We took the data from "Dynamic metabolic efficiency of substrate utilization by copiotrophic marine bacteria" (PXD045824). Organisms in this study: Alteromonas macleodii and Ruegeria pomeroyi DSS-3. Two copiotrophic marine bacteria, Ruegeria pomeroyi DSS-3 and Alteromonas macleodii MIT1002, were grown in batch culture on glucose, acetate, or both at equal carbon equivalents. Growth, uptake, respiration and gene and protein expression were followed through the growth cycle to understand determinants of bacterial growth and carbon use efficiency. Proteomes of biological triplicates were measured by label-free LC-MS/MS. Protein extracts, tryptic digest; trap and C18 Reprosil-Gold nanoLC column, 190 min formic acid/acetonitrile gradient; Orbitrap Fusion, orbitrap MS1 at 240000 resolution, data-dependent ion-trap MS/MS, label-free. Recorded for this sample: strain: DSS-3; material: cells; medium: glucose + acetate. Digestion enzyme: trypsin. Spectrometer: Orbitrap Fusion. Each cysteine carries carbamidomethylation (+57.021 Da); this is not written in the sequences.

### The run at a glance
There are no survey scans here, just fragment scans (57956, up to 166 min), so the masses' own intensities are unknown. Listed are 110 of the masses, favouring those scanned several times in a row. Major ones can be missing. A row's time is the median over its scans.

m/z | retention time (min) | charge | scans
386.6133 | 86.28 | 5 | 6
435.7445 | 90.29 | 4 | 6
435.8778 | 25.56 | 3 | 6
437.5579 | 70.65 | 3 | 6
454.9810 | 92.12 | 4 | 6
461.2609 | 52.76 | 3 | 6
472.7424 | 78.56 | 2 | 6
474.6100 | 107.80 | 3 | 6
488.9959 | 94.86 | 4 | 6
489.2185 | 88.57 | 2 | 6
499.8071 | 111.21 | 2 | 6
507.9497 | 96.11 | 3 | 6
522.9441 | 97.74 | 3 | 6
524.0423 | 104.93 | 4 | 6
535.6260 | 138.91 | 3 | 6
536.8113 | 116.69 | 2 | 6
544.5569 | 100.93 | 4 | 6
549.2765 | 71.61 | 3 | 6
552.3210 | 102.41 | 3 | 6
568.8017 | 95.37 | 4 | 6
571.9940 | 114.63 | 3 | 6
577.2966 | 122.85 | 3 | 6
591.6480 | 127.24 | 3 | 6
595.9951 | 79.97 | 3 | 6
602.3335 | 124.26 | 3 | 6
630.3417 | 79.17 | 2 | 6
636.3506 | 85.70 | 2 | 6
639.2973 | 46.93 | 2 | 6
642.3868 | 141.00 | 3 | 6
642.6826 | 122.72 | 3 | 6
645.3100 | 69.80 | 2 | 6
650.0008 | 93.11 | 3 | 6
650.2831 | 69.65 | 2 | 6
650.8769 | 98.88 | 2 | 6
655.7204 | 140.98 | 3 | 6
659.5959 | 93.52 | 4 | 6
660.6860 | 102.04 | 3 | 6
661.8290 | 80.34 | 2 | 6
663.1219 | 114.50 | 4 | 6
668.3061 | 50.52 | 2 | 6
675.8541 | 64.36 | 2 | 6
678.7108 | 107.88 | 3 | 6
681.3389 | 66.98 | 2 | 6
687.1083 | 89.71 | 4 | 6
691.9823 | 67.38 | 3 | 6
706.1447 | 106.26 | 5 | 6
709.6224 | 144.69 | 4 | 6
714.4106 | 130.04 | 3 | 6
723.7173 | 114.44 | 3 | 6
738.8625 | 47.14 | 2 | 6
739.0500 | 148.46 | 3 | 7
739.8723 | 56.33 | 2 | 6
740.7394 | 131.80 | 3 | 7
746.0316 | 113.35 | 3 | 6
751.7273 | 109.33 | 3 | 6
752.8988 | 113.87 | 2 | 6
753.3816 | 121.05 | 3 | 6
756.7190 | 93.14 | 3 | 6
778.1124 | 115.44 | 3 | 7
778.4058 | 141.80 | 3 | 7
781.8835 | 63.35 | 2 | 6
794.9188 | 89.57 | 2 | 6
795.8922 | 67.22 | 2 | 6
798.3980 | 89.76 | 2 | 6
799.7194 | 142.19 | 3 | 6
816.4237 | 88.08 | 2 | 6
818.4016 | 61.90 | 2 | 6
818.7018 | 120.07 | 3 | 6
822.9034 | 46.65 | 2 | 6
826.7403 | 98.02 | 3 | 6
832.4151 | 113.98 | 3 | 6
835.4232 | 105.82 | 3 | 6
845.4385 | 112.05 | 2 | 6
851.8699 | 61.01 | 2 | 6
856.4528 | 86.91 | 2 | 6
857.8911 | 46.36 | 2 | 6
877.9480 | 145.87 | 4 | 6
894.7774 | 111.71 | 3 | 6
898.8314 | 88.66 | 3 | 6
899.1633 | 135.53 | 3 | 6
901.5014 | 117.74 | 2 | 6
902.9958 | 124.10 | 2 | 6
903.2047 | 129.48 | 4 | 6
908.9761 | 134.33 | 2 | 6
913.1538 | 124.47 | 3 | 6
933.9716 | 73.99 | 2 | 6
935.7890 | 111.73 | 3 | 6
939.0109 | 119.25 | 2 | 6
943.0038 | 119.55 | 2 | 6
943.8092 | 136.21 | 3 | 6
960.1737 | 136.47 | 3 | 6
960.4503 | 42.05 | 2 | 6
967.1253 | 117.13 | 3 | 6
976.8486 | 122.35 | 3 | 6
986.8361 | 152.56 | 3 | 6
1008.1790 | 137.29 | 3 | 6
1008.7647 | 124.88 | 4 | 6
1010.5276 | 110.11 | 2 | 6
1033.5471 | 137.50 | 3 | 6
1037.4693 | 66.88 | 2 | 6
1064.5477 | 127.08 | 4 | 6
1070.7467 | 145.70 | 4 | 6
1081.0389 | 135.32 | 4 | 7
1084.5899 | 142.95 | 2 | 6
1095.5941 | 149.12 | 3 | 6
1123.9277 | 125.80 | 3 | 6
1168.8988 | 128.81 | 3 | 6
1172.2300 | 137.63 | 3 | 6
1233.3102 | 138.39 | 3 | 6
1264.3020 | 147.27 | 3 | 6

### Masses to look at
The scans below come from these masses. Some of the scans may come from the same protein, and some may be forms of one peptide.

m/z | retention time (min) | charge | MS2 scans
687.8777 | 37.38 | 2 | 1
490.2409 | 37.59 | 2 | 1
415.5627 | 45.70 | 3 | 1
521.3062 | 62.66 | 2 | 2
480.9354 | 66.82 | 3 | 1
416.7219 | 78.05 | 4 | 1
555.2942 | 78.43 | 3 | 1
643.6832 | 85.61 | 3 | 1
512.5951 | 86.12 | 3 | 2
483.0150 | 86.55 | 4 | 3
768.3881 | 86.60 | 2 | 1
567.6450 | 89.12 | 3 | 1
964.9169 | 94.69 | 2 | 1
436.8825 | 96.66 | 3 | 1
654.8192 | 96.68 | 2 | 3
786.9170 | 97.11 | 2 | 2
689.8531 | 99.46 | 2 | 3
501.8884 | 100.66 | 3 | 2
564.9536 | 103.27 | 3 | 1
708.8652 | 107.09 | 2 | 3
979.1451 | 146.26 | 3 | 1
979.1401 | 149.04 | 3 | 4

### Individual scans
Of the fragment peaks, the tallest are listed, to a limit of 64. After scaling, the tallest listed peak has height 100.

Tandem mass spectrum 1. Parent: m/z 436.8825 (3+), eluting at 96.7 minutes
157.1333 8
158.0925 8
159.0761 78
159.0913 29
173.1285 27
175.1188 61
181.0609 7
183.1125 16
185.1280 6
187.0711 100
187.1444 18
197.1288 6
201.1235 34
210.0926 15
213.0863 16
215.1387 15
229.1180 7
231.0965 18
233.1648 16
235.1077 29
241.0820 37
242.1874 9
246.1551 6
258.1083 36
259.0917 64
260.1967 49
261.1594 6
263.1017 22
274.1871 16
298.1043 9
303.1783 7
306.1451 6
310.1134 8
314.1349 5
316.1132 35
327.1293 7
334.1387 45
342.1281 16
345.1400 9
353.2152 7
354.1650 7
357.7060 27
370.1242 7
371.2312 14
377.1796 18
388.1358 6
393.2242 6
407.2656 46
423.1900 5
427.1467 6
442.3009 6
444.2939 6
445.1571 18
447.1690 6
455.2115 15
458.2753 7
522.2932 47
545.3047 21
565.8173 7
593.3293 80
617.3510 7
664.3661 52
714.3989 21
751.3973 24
Putative peptide: GEEELSAADFLK (firm)
Peak labels:
159.0761	a_2
187.0711	b_2
242.1874	y_2-18
258.1083	int AAD
260.1967	y_2
298.1043	b_3-18
316.1132	b_3
334.1387	int ADF
345.1400	int SAAD
370.1242	int EEE-18
388.1358	int EEE
407.2656	y_3
427.1467	b_4-18
445.1571	b_4
522.2932	y_4
593.3293	y_5
664.3661	y_6
751.3973	y_7

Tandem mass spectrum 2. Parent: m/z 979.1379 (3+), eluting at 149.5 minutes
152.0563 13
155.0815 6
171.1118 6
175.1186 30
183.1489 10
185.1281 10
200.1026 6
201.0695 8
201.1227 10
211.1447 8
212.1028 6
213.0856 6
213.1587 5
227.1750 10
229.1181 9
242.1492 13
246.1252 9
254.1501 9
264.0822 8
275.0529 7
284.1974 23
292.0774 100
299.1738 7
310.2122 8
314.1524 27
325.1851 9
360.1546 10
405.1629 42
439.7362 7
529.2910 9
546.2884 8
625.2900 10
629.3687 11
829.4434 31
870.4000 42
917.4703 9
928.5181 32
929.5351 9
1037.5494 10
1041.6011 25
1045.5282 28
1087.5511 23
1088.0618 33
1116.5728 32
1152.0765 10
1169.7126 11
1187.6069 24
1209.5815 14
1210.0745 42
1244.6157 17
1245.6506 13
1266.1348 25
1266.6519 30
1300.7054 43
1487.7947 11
Putative peptide: MCILDETDSGLDVDAMKLVAEGVNALR (good)
Peak labels:
175.1186	y_1
264.0822	a_2
284.1974	int LVA
292.0774	b_2
405.1629	b_3
629.3687	y_6
829.4434	y_8
928.5181	y_9
1041.6011	y_10
1087.5511	y_21^2
1088.0618	y_21^2 13C
1152.0765	y_22^2
1169.7126	y_11
1209.5815	y_23^2
1266.1348	y_24^2

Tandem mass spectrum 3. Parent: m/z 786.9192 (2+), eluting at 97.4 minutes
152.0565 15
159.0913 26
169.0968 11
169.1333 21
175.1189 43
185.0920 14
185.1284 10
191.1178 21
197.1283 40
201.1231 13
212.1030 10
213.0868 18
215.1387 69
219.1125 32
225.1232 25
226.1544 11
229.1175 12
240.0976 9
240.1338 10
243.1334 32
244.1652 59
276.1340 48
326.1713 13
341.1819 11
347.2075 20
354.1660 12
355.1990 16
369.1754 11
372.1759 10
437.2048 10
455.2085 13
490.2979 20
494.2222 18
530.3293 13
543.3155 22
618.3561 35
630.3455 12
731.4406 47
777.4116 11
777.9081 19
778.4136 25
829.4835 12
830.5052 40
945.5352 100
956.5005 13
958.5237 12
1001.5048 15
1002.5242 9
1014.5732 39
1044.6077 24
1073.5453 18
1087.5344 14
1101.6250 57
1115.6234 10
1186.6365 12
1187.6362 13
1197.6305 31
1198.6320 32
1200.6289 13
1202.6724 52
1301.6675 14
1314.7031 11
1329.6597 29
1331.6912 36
Putative peptide: QEKLDEALDLIER picked at isotope +1 (good)
Peak labels:
175.1189	y_1
240.0976	b_2-18
369.1754	b_3-17
372.1759	b_6^2
530.3293	y_4
777.4116	p-18^2
777.9081	p-17^2
778.4136	p-17^2 13C
829.4835	y_7
958.5237	y_8
1073.5453	y_9
1186.6365	y_10
1187.6362	y_10 13C
1314.7031	y_11
Further peaks fit a co-eluting peptide: ELETGVDVIQTTLR [z=2] - b_2 243.1334, y_4 490.2979, y_5 618.3561, y_6 731.4406, y_7 830.5052, y_8 945.5352, y_9 1044.6077, y_10 1101.6250, y_11 1202.6724

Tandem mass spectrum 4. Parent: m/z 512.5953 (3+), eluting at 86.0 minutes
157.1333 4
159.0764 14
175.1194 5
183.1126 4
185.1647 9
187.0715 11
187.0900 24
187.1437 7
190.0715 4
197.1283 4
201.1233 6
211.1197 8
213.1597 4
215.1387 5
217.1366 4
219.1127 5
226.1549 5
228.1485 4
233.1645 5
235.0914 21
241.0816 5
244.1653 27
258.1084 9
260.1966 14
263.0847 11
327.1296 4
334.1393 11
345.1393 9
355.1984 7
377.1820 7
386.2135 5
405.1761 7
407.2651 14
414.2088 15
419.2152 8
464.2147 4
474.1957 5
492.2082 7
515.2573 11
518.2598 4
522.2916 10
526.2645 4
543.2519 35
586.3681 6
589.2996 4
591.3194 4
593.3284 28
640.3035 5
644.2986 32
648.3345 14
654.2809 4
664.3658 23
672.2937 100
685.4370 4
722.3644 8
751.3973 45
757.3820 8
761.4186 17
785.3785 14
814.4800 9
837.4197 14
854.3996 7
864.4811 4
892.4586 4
Relative to scan 1, this peptide measures about 227.14 Da heavier. Shared peaks include scan 1's y_2, y_3, y_4, y_5, y_6 and y_7. Moved by the same mass: scan 1's b_2 to 414.2088 (b_4 here), b_3 to 543.2519 (b_5 here), b_4 to 672.2937 (b_6 here).
Putative peptide: ARGEEELSAADFLK (firm)
Peak labels:
159.0764	int SA
183.1126	int LS-18
187.0715	int GE
201.1233	int LS
211.1197	b_2-17
228.1485	b_2
258.1084	int AAD
260.1966	y_2
334.1393	int ADF
345.1393	int SAAD
386.2135	a_4
405.1761	int AADF
407.2651	y_3
414.2088	b_4
515.2573	a_5
522.2916	y_4
543.2519	b_5
593.3284	y_5
644.2986	a_6
654.2809	b_6-18
664.3658	y_6
672.2937	b_6
751.3973	y_7
757.3820	a_7
785.3785	b_7
854.3996	b_8-18
864.4811	y_8

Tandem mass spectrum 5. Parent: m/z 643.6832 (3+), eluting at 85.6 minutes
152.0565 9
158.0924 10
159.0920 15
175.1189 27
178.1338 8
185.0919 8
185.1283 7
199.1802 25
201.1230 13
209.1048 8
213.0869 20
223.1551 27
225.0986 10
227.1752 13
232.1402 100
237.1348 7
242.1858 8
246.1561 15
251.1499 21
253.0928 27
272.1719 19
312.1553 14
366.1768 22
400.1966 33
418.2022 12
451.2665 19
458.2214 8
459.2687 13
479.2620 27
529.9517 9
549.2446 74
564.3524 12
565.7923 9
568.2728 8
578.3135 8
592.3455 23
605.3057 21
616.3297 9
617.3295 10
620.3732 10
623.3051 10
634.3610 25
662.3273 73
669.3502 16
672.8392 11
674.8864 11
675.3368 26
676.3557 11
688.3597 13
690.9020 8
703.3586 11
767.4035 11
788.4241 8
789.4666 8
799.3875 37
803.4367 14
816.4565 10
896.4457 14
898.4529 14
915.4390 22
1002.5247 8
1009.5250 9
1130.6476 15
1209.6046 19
Putative peptide: LLDHIKPDVVHIMADGR (firm)
Peak labels:
158.0924	y_1-17
175.1189	y_1
185.0919	int PD-28
199.1802	a_2
213.0869	int PD
223.1551	int HI-28
225.0986	int DH-28
227.1752	b_2
232.1402	y_2
237.1348	int VH
242.1858	int IK
251.1499	int HI
253.0928	int DH
312.1553	int PDV
366.1768	int LDH
400.1966	y_7^2
418.2022	y_4
451.2665	a_4
479.2620	b_4
529.9517	y_14^3
549.2446	y_5
564.3524	a_5
592.3455	b_5
605.3057	y_11^2
634.3610	b_11^2
662.3273	y_6
669.3502	y_12^2
690.9020	b_12^2
799.3875	y_7
898.4529	y_8
1130.6476	b_10
1209.6046	y_11
Further peaks fit a co-eluting peptide: RAVPEVDELLKTDGNIR [z=3] - y_4 459.2687, y_6 675.3368, b_7 767.4035, y_7 803.4367, b_8 896.4457, b_9 1009.5250

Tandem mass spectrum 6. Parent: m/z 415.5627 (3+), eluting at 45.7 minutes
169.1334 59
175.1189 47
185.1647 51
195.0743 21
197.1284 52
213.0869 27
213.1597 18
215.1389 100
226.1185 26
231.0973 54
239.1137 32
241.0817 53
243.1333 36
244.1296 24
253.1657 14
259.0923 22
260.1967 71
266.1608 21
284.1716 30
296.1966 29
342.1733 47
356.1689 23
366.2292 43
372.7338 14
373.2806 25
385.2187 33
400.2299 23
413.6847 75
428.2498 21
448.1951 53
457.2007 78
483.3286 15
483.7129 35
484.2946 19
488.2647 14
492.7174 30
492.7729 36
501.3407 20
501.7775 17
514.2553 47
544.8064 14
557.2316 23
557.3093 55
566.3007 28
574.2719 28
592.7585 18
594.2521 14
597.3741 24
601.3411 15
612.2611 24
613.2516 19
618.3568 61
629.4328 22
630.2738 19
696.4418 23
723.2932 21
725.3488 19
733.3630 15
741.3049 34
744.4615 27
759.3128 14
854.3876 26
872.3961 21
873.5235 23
Putative peptide: LEEEDKQILK (firm)
Peak labels:
215.1389	a_2
243.1333	b_2
260.1967	y_2
372.7338	y_6^2
373.2806	y_3
428.2498	y_7-18^2
483.3286	y_4-18
492.7729	y_8-18^2
501.3407	y_4
501.7775	y_8^2
566.3007	y_9^2
629.4328	y_5
744.4615	y_6
854.3876	b_7-18
872.3961	b_7
Further peaks fit a co-eluting peptide: MRQTGHDSAEAPVVIVTHK [z=5] - y_2 284.1716, y_3 385.2187, b_5 574.2719, y_5 597.3741, y_6 696.4418

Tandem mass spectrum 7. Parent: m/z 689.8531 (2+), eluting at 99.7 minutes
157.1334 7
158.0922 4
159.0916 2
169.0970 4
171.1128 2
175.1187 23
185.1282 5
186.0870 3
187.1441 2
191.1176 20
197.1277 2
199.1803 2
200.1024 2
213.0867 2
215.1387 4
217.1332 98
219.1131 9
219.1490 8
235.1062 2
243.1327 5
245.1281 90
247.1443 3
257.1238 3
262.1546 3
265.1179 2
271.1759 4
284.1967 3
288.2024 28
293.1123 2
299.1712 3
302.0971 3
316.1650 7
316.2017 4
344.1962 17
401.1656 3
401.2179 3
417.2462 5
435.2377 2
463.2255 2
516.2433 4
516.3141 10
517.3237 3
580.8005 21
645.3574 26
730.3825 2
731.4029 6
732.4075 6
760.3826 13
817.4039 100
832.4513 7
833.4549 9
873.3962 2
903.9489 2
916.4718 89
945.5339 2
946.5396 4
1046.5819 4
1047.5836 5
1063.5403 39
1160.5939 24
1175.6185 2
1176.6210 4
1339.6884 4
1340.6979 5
Putative peptide: FAPFVGDEVELR (firm)
Peak labels:
158.0922	y_1-17
169.0970	int AP
175.1187	y_1
191.1176	a_2
215.1387	int EL-28
217.1332	int PF-28
219.1131	b_2
219.1490	int FV-28
243.1327	int EL
245.1281	int PF
247.1443	int FV
271.1759	y_2-17
288.2024	y_2
302.0971	int GDE
316.1650	b_3
344.1962	int PFV
401.1656	int VGDE
401.2179	int PFVG
417.2462	y_3
516.2433	int PFVGD
516.3141	y_4
580.8005	y_10^2
645.3574	y_5
760.3826	y_6
817.4039	y_7
916.4718	y_8
1063.5403	y_9
1160.5939	y_10
Further peaks fit a co-eluting peptide: LAQGLLEYETLTGEEIKR [z=3] - b_2 185.1282, y_6 731.4029, y_7 832.4513, y_8 945.5339, y_9 1046.5819, y_10 1175.6185

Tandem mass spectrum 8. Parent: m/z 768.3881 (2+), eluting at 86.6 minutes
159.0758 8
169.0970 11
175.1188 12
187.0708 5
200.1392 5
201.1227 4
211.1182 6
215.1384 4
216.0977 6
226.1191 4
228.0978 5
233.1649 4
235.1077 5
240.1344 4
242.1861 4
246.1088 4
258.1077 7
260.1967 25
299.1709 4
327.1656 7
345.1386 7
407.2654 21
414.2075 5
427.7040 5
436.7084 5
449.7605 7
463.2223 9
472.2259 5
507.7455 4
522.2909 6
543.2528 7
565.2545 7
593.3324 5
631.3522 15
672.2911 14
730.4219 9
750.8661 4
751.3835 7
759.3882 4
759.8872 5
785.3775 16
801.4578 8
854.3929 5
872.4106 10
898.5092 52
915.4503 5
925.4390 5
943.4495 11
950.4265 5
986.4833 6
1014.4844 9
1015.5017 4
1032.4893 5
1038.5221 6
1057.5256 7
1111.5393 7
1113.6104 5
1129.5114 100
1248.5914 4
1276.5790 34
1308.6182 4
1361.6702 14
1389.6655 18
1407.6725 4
The same neutral mass as scan 4, in a different charge state. Shared peaks include that scan's b_4, b_5, b_6, b_7, y_2, y_3, y_4 and y_5.
Putative peptide: ARGEEELSAADFLK (firm)
Peak labels:
187.0708	int GE
201.1227	int LS
211.1182	b_2-17
242.1861	y_2-18
258.1077	int AAD
260.1967	y_2
345.1386	int SAAD
407.2654	y_3
414.2075	b_4
427.7040	b_8-18^2
436.7084	b_8^2
463.2223	b_9-18^2
472.2259	b_9^2
507.7455	b_10^2
522.2909	y_4
543.2528	b_5
565.2545	b_11^2
593.3324	y_5
672.2911	b_6
759.3882	p-18^2
759.8872	p-18^2 13C
785.3775	b_7
854.3929	b_8-18
872.4106	b_8
915.4503	a_9
925.4390	b_9-18
943.4495	b_9
986.4833	a_10
1014.4844	b_10
1129.5114	b_11
1248.5914	a_12
1276.5790	b_12
1308.6182	y_12
1361.6702	a_13
1389.6655	b_13
Further peaks fit a co-eluting peptide: TGSVAQASTLTGLSQPAVSQQLR [z=3] - b_2 159.0758, y_1 175.1188, b_3 246.1088, y_5 631.3522, y_6 730.4219, y_7 801.4578, y_8 898.5092

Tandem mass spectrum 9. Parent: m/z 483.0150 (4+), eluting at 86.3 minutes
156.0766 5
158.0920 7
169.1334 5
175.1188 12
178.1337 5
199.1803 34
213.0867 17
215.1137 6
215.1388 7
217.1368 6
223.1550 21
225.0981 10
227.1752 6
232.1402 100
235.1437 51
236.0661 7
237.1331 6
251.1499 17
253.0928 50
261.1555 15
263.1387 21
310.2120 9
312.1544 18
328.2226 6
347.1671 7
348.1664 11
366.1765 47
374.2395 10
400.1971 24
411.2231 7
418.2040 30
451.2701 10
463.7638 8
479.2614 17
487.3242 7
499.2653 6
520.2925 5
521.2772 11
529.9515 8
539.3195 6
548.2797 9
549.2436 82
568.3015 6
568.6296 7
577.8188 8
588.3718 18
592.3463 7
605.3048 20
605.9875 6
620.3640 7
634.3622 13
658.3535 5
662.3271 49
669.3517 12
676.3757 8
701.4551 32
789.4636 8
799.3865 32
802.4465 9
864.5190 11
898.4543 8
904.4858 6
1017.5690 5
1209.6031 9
The same neutral mass as scan 5, in a different charge state. Shared peaks include that scan's y_6, y_7, y_7^2, y_8, y_11, y_11^2, y_12^2 and y_14^3.
Putative peptide: LLDHIKPDVVHIMADGR (firm)
Peak labels:
158.0920	y_1-17
175.1188	y_1
199.1803	a_2
213.0867	int PD
215.1137	y_2-17
223.1550	int HI-28
225.0981	int DH-28
227.1752	b_2
232.1402	y_2
237.1331	int VH
251.1499	int HI
253.0928	int DH
312.1544	int PDV
347.1671	y_3
366.1765	int LDH
400.1971	y_7^2
411.2231	int PDVV
418.2040	y_4
479.2614	b_4
499.2653	y_9^2
529.9515	y_14^3
548.2797	int PDVVH
549.2436	y_5
592.3463	b_5
605.3048	y_11^2
605.9875	y_16^3
634.3622	b_11^2
662.3271	y_6
669.3517	y_12^2
799.3865	y_7
898.4543	y_8
1209.6031	y_11

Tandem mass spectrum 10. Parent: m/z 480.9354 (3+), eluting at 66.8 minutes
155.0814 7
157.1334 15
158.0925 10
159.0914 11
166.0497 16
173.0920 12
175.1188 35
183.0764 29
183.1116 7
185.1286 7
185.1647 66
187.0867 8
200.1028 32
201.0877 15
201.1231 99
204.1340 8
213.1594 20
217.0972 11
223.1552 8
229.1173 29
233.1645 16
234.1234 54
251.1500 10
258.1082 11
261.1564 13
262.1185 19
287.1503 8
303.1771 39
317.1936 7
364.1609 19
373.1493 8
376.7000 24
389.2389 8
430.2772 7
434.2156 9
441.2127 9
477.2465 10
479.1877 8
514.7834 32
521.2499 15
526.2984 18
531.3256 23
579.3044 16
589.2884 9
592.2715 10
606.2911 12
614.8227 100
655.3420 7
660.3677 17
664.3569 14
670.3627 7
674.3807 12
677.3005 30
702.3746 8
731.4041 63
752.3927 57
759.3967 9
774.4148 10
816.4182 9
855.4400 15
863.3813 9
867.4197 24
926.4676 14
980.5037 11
Putative peptide: LVAEGVNALRDAGR (good)
Peak labels:
158.0925	y_1-17
175.1188	y_1
185.1647	a_2
213.1594	b_2
258.1082	int AEG
303.1771	y_3
514.7834	y_10^2
579.3044	y_11^2
614.8227	y_12^2
664.3569	y_13^2
670.3627	y_6-17
855.4400	y_8-17
Further peaks fit a co-eluting peptide: AQNFIDPEHIEK [z=3] - b_2 200.1028, y_3 389.2389, y_4 526.2984, y_5 655.3420, y_6 752.3927, y_7 867.4197, y_8 980.5037

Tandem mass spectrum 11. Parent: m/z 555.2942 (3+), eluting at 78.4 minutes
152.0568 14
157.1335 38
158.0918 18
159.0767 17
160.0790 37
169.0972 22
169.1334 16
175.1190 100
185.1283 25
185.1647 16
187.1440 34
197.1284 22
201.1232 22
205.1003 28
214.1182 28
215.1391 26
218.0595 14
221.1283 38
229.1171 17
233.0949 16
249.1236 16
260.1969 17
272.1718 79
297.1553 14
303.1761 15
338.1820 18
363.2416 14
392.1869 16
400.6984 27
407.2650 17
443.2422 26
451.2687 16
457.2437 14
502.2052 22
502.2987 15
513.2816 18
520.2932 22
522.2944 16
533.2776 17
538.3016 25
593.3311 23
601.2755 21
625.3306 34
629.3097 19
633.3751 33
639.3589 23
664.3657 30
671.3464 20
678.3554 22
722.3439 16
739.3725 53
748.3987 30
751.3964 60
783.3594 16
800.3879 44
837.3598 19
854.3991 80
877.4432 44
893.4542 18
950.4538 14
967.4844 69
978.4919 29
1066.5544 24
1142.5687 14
Relative to scan 4, the neutral mass is about 128.10 Da heavier. The peaks in common include that scan's y_2, y_3, y_4, y_5, y_6 and y_7. Shifted by that mass: that scan's b_5 to 671.3464 (b_6 here), b_6 to 800.3879 (b_7 here).
Putative peptide: KARGEEELSAADFLK (firm)
Peak labels:
260.1969	y_2
392.1869	b_7-17^2
400.6984	b_7^2
407.2650	y_3
457.2437	b_8^2
522.2944	y_4
593.3311	y_5
629.3097	b_12^2
664.3657	y_6
671.3464	b_6
751.3964	y_7
783.3594	b_7-17
800.3879	b_7
1142.5687	b_11

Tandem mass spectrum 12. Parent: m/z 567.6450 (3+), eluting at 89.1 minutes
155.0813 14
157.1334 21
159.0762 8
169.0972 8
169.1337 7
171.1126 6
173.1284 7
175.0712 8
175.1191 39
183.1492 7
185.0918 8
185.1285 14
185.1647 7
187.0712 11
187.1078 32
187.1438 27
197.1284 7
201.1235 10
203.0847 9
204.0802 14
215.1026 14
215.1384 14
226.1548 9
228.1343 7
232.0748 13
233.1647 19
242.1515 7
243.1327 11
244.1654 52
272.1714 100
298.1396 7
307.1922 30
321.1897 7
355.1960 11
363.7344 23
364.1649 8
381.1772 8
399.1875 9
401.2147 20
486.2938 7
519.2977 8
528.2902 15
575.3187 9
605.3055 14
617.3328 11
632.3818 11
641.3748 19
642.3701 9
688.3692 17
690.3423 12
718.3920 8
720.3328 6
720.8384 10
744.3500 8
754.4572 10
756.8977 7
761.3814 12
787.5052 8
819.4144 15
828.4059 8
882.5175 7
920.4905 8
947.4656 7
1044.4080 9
Putative peptide: KRNEILQMAMLEPK (firm)
Peak labels:
187.1078	y_3^2
226.1548	y_2-18
244.1654	y_2
321.1897	b_5^2
355.1960	y_3-18
486.2938	y_4
528.2902	b_4
617.3328	y_5
641.3748	b_5
688.3692	y_6
754.4572	b_6
819.4144	y_7
882.5175	b_7
947.4656	y_8

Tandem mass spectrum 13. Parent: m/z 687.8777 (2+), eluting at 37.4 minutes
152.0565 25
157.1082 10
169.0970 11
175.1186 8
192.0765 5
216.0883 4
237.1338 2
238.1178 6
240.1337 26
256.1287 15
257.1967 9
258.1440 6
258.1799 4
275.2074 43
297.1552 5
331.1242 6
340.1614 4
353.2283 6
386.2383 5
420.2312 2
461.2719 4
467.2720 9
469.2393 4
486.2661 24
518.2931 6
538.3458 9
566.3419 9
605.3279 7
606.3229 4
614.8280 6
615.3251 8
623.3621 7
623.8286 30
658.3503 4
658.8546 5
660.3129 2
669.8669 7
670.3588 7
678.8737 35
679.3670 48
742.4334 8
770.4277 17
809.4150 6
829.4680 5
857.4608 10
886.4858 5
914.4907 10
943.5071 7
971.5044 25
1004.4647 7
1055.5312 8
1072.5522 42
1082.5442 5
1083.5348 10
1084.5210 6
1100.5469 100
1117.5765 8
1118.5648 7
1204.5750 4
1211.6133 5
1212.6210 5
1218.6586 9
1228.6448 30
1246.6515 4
Putative peptide: RPVNVGFSGGEKK (firm)
Peak labels:
237.1338	b_2-17
240.1337	int EK-18
257.1967	y_2-18
258.1440	int EK
258.1799	y_2-17
275.2074	y_2
331.1242	int SGGE
353.2283	b_3
386.2383	y_3-18
420.2312	b_8-18^2
461.2719	y_4
467.2720	b_4
518.2931	y_5
538.3458	a_5
566.3419	b_5
605.3279	y_6
614.8280	b_12^2
615.3251	b_12^2 13C
623.3621	b_6
678.8737	p-18^2
679.3670	p-17^2
742.4334	a_7
770.4277	b_7
809.4150	y_8
829.4680	a_8
857.4608	b_8
886.4858	a_9
914.4907	b_9
943.5071	a_10
971.5044	b_10
1072.5522	a_11
1082.5442	b_11-18
1100.5469	b_11
1211.6133	b_12-17
1212.6210	b_12-17 13C
1218.6586	y_12
1228.6448	b_12

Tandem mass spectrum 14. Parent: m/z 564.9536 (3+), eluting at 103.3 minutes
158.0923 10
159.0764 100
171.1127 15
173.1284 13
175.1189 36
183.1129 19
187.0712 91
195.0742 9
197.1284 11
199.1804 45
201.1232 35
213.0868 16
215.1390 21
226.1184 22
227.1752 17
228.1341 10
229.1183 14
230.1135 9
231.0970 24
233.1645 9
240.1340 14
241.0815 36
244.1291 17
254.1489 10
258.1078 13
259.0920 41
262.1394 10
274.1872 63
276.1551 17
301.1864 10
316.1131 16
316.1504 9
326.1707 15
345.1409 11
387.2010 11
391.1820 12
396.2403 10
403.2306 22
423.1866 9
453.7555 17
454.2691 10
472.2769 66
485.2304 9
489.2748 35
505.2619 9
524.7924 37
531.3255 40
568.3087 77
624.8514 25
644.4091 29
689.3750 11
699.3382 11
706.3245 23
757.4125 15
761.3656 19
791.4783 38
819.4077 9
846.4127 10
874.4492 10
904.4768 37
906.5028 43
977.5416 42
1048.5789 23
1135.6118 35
Against scan 1, the neutral mass is about 384.21 Da heavier. Shared peaks include that scan's b_2 and b_3. Shifted by that mass: scan 1's y_2 to 644.4091 (y_5 here), y_3 to 791.4783 (y_6 here), y_4 to 906.5028 (y_7 here), y_5 to 977.5416 (y_8 here), y_6 to 1048.5789 (y_9 here).
Putative peptide: GEEELSAADFLKEVR (firm)
Peak labels:
158.0923	y_1-17
159.0764	a_2
173.1284	int LS-28
175.1189	y_1
183.1129	int LS-18
187.0712	b_2
201.1232	int LS
229.1183	int EV
230.1135	int SAA
231.0970	int EE-28
241.0815	int EE-18
258.1078	int AAD
259.0920	int EE
274.1872	y_2
316.1131	b_3
345.1409	int SAAD
396.2403	y_6^2
403.2306	y_3
453.7555	y_7^2
489.2748	y_8^2
524.7924	y_9^2
531.3255	y_4
568.3087	y_10^2
624.8514	y_11^2
644.4091	y_5
689.3750	y_12^2
791.4783	y_6
906.5028	y_7
977.5416	y_8
1048.5789	y_9
1135.6118	y_10

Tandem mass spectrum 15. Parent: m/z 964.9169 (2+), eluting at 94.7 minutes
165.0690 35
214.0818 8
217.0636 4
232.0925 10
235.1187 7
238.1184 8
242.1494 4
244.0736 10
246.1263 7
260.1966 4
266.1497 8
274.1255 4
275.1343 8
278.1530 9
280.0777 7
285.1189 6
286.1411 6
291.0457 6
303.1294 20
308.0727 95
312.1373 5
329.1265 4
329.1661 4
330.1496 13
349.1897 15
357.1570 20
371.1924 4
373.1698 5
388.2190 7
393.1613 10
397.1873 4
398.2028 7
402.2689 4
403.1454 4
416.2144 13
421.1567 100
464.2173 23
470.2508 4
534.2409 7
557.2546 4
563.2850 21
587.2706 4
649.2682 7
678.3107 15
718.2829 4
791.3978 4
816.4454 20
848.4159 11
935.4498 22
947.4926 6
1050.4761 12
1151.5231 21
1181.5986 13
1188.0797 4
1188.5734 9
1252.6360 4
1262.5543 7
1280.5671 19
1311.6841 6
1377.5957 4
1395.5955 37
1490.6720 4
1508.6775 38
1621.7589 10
Putative peptide: M(+15.99)CILDETDSGLDVDAMK (firm)
Peak labels:
244.0736	b_2-64
278.1530	y_2
280.0777	a_2
286.1411	int GLD
308.0727	b_2
349.1897	y_3
357.1570	b_3-64
373.1698	int DSGL
393.1613	a_3
403.1454	b_3-18
421.1567	b_3
464.2173	y_4
534.2409	b_4
563.2850	y_5
649.2682	b_5
678.3107	y_6
791.3978	y_7
848.4159	y_8
935.4498	y_9
1050.4761	y_10
1151.5231	y_11
1262.5543	y_12-18
1280.5671	y_12
1395.5955	y_13
1490.6720	y_14-18
1508.6775	y_14
1621.7589	y_15
Further peaks fit a co-eluting peptide: SSGALVGLYQDGKTEMAPHMPTSEAALK [z=3] - b_3 232.0925, y_2 260.1966, b_4 303.1294, y_4 402.2689, b_5 416.2144, y_8 816.4454, y_11 1181.5986, y_12 1252.6360

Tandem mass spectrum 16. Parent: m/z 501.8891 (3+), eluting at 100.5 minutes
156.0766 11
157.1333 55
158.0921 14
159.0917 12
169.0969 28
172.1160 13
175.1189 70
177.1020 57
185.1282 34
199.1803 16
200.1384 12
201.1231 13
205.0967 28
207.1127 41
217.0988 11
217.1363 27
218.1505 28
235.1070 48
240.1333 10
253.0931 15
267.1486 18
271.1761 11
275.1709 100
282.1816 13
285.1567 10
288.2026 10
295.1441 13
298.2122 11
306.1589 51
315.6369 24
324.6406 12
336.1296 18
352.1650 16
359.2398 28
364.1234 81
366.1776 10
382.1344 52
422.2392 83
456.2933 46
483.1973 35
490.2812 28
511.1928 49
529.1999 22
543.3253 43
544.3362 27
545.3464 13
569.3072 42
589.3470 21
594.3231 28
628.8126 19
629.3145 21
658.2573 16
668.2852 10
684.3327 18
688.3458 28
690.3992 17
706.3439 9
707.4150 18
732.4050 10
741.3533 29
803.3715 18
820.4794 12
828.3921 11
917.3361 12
Putative peptide: EDHFFSGDFFGAK (firm)
Peak labels:
200.1384	y_2-18
201.1231	y_2-17
218.1505	y_2
275.1709	y_3
285.1567	y_5^2
352.1650	int FFG
364.1234	b_3-18
382.1344	b_3
422.2392	y_4
511.1928	b_4-18
529.1999	b_4
569.3072	y_5
658.2573	b_5-18
684.3327	y_6
741.3533	y_7
828.3921	y_8
917.3361	b_8-18

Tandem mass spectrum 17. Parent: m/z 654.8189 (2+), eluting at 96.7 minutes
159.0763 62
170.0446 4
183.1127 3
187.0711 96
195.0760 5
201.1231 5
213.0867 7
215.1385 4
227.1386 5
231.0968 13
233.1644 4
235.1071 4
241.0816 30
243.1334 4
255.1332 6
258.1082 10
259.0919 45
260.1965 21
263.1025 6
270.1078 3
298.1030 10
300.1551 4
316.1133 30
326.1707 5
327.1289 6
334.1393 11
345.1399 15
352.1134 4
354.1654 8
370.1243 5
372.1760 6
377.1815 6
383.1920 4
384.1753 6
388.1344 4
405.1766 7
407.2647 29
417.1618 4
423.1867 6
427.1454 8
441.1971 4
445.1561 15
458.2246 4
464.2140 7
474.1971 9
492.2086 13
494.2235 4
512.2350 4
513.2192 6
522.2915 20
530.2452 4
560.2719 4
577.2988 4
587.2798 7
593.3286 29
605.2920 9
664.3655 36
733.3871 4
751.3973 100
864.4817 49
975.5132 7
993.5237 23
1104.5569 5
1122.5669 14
Same neutral mass as scan 1, in a different charge state and at about the same time. Shared peaks include scan 1's b_3, b_4, y_2, y_3, y_4, y_5, y_6 and y_7.
Putative peptide: GEEELSAADFLK (firm)
Peak labels:
159.0763	a_2
183.1127	int LS-18
187.0711	b_2
201.1231	int LS
215.1385	int EL-28
231.0968	int EE-28
235.1071	int DF-28
241.0816	int EE-18
243.1334	int EL
258.1082	int AAD
259.0919	int EE
260.1965	y_2
263.1025	int DF
298.1030	b_3-18
316.1133	b_3
334.1393	int ADF
345.1399	int SAAD
354.1654	int EEL-18
370.1243	int EEE-18
372.1760	int EEL
388.1344	int EEE
405.1766	int AADF
407.2647	y_3
417.1618	a_4
427.1454	b_4-18
445.1561	b_4
522.2915	y_4
593.3286	y_5
664.3655	y_6
733.3871	y_7-18
751.3973	y_7
864.4817	y_8
975.5132	y_9-18
993.5237	y_9
1104.5569	y_10-18
1122.5669	y_10

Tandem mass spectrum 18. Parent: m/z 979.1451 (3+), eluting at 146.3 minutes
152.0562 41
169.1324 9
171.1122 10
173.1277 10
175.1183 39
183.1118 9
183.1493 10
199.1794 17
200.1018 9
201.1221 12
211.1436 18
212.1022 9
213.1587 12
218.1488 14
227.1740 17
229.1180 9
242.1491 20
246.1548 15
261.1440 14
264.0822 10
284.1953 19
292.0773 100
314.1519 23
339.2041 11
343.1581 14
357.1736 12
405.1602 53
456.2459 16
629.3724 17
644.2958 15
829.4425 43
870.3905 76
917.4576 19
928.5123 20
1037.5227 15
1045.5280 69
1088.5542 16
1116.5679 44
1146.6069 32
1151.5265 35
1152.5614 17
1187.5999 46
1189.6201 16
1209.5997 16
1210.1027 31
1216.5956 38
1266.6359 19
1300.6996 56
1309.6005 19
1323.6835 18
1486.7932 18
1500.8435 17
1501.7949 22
The same precursor as scan 2, but 3 min earlier. Recurring here: scan 2's b_2, b_3, y_1, y_6, y_8, y_9 and y_23^2.
Putative peptide: MCILDETDSGLDVDAMKLVAEGVNALR (good)
Peak labels:
175.1183	y_1
264.0822	a_2
284.1953	int LVA
292.0773	b_2
405.1602	b_3
456.2459	y_9-17^2
629.3724	y_6
829.4425	y_8
928.5123	y_9
1209.5997	y_23^2
1210.1027	y_23^2 13C
1486.7932	y_14
Further peaks fit a co-eluting peptide: ALGDVTVLAAGASAAAAGEAAAK [z=2] - y_2 218.1488, b_3 242.1491, b_4 357.1736, y_13 1045.5280, y_15 1187.5999

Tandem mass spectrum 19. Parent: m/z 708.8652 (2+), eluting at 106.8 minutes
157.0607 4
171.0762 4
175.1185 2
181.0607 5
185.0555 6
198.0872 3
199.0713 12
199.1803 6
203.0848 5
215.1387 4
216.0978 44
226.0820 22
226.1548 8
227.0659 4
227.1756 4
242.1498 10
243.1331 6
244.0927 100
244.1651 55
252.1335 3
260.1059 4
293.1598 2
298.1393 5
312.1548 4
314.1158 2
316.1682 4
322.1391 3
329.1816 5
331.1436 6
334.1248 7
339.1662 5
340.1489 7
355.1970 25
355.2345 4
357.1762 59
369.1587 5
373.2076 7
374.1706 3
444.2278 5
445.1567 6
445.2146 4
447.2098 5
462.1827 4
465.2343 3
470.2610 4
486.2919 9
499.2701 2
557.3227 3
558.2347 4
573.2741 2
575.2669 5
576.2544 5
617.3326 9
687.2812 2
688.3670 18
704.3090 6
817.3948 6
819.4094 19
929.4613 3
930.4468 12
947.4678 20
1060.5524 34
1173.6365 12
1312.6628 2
Against scan 12, the neutral mass is about 284.20 Da lighter. Shared peaks include scan 12's y_2, y_4, y_5, y_6, y_7 and y_8. Shifted by that mass: scan 12's b_4 to 244.0927 (b_2 here), b_5 to 357.1762 (b_3 here), b_6 to 470.2610 (b_4 here).
Putative peptide: NEILQMAMLEPK (firm)
Peak labels:
199.1803	int IL-28
203.0848	int MA
215.1387	int EI-28
216.0978	a_2
226.0820	b_2-18
226.1548	y_2-18
227.0659	b_2-17
227.1756	int IL
242.1498	int LQ
243.1331	int EI
244.0927	b_2
244.1651	y_2
260.1059	int QM
316.1682	int AML
329.1816	a_3
331.1436	int QMA
334.1248	int MAM
339.1662	b_3-18
340.1489	b_3-17
355.1970	y_3-18
355.2345	int ILQ
357.1762	b_3
373.2076	y_3
444.2278	int LQMA
445.2146	int AMLE
447.2098	int MAML
462.1827	int QMAM
465.2343	y_8-18^2
470.2610	b_4
486.2919	y_4
617.3326	y_5
688.3670	y_6
819.4094	y_7
929.4613	y_8-18
930.4468	y_8-17
947.4678	y_8
1060.5524	y_9
1173.6365	y_10

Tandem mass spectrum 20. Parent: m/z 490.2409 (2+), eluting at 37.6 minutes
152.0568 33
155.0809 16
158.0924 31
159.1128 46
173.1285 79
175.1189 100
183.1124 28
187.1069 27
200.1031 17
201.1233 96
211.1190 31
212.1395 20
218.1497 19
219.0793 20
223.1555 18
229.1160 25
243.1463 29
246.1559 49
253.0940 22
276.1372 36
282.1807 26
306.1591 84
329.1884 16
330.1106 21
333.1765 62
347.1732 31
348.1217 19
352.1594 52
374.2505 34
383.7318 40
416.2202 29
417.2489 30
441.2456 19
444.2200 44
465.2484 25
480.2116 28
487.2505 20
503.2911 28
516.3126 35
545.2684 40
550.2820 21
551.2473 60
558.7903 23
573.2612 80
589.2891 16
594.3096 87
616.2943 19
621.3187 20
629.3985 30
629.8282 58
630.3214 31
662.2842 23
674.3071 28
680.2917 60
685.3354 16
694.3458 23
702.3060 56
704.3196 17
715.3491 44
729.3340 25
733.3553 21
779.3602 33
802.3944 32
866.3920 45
Putative peptide: ISVEAM(+15.99)KAD (firm)
Peak labels:
173.1285	a_2
183.1124	b_2-18
201.1233	b_2
282.1807	b_3-18
330.1106	int EAM(+15.99)-18
333.1765	y_3
347.1732	int AM(+15.99)K
348.1217	int EAM(+15.99)
480.2116	y_4
487.2505	y_5-64
551.2473	y_5
616.2943	y_6-64
662.2842	y_6-18
680.2917	y_6
779.3602	y_7
802.3944	y_8-64
866.3920	y_8

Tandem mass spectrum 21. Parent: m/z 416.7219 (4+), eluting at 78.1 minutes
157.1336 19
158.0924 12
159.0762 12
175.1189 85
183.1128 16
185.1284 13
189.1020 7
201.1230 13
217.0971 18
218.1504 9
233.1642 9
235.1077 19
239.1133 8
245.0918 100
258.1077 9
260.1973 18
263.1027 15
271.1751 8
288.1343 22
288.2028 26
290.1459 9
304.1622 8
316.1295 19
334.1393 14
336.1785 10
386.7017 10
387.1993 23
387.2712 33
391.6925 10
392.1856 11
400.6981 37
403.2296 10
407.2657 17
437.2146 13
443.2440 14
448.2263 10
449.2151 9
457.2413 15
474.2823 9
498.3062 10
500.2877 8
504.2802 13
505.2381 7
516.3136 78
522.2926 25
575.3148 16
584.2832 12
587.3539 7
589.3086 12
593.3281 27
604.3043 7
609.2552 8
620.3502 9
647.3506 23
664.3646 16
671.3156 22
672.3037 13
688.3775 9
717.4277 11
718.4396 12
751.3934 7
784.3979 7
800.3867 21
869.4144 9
The same neutral mass as scan 11, at another charge and at about the same time. Shared peaks include scan 11's b_7^2, b_8^2, y_2, y_3, y_4, y_5, y_6 and y_7.
Putative peptide: KARGEEELSAADFLK (firm)
Peak labels:
183.1128	b_2-17
258.1077	int AAD
260.1973	y_2
334.1393	int ADF
336.1785	b_6^2
391.6925	b_7-18^2
392.1856	b_7-17^2
400.6981	b_7^2
407.2657	y_3
457.2413	b_8^2
504.2802	y_4-18
522.2926	y_4
575.3148	y_5-18
593.3281	y_5
664.3646	y_6
751.3934	y_7
800.3867	b_7

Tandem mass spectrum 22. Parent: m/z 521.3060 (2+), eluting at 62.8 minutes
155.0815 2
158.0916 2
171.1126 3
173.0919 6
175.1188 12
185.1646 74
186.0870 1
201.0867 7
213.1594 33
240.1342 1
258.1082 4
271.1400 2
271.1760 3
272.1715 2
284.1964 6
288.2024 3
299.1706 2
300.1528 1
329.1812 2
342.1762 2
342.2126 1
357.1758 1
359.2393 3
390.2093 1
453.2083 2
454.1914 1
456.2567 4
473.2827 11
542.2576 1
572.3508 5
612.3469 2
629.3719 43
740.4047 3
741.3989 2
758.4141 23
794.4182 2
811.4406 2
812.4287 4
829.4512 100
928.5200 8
Against scan 2, the neutral mass is about 1893.79 Da lighter. The peaks in common include scan 2's y_1, y_6, y_8 and y_9.
Putative peptide: LVAEGVNALR (firm)
Peak labels:
158.0916	y_1-17
171.1126	int VA
173.0919	int AE-28
175.1188	y_1
185.1646	a_2
186.0870	int NA
201.0867	int AE
213.1594	b_2
258.1082	int AEG
271.1400	int GVN
271.1760	y_2-17
284.1964	b_3
288.2024	y_2
299.1706	int NAL
300.1528	int VAE
342.1762	int GVNA
342.2126	y_3-17
357.1758	int VAEG
359.2393	y_3
456.2567	y_4-17
473.2827	y_4
572.3508	y_5
612.3469	y_6-17
629.3719	y_6
740.4047	y_7-18
758.4141	y_7
811.4406	y_8-18
812.4287	y_8-17
829.4512	y_8
928.5200	y_9

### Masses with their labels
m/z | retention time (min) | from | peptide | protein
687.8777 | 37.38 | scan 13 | RPVNVGFSGGEKK | sufC
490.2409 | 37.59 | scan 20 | ISVEAM(+15.99)KAD | Lipid/polyisoprenoid-binding YceI-like domain-containing protein (Q5LR52)
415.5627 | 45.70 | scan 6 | LEEEDKQILK | sufC
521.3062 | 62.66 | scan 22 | LVAEGVNALR | sufC
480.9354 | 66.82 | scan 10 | LVAEGVNALRDAGR | sufC
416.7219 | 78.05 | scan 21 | KARGEEELSAADFLK | sufC
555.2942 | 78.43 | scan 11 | KARGEEELSAADFLK | sufC
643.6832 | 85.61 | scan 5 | LLDHIKPDVVHIMADGR | sufC
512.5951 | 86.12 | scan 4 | ARGEEELSAADFLK | sufC
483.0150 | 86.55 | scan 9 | LLDHIKPDVVHIMADGR | sufC
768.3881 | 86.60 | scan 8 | ARGEEELSAADFLK | sufC
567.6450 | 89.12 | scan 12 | KRNEILQMAMLEPK | sufC
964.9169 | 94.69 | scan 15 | M(+15.99)CILDETDSGLDVDAMK | sufC
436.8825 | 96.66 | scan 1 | GEEELSAADFLK | sufC
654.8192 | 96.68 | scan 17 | GEEELSAADFLK | sufC
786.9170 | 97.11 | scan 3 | QEKLDEALDLIER picked at isotope +1 | TPR domain protein (Q5LX99)
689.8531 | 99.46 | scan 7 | FAPFVGDEVELR | Lipid/polyisoprenoid-binding YceI-like domain-containing protein (Q5LR52)
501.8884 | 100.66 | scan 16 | EDHFFSGDFFGAK | Lipid/polyisoprenoid-binding YceI-like domain-containing protein (Q5LR52)
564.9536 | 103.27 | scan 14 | GEEELSAADFLKEVR | sufC
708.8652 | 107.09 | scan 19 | NEILQMAMLEPK | sufC
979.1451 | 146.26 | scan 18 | MCILDETDSGLDVDAMKLVAEGVNALR | sufC
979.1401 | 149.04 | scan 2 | MCILDETDSGLDVDAMKLVAEGVNALR | sufC

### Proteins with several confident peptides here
- Scans 1, 2, 4, 5, 6, 8, 9, 10, 11, 12, 13, 14, 15, 17, 18, 19, 21 and 22: 13 peptides of FeS assembly ATPase SufC (sufC, Q5LRV5). These scans cover residues 11-20, 110-127, 142-198 and 209-225 of its 251 residues.
- Scans 7, 16 and 20: 3 peptides of Lipid/polyisoprenoid-binding YceI-like domain-containing protein (SPO2279, Q5LR52). These scans cover residues 87-99 and 172-192 of its 192 residues.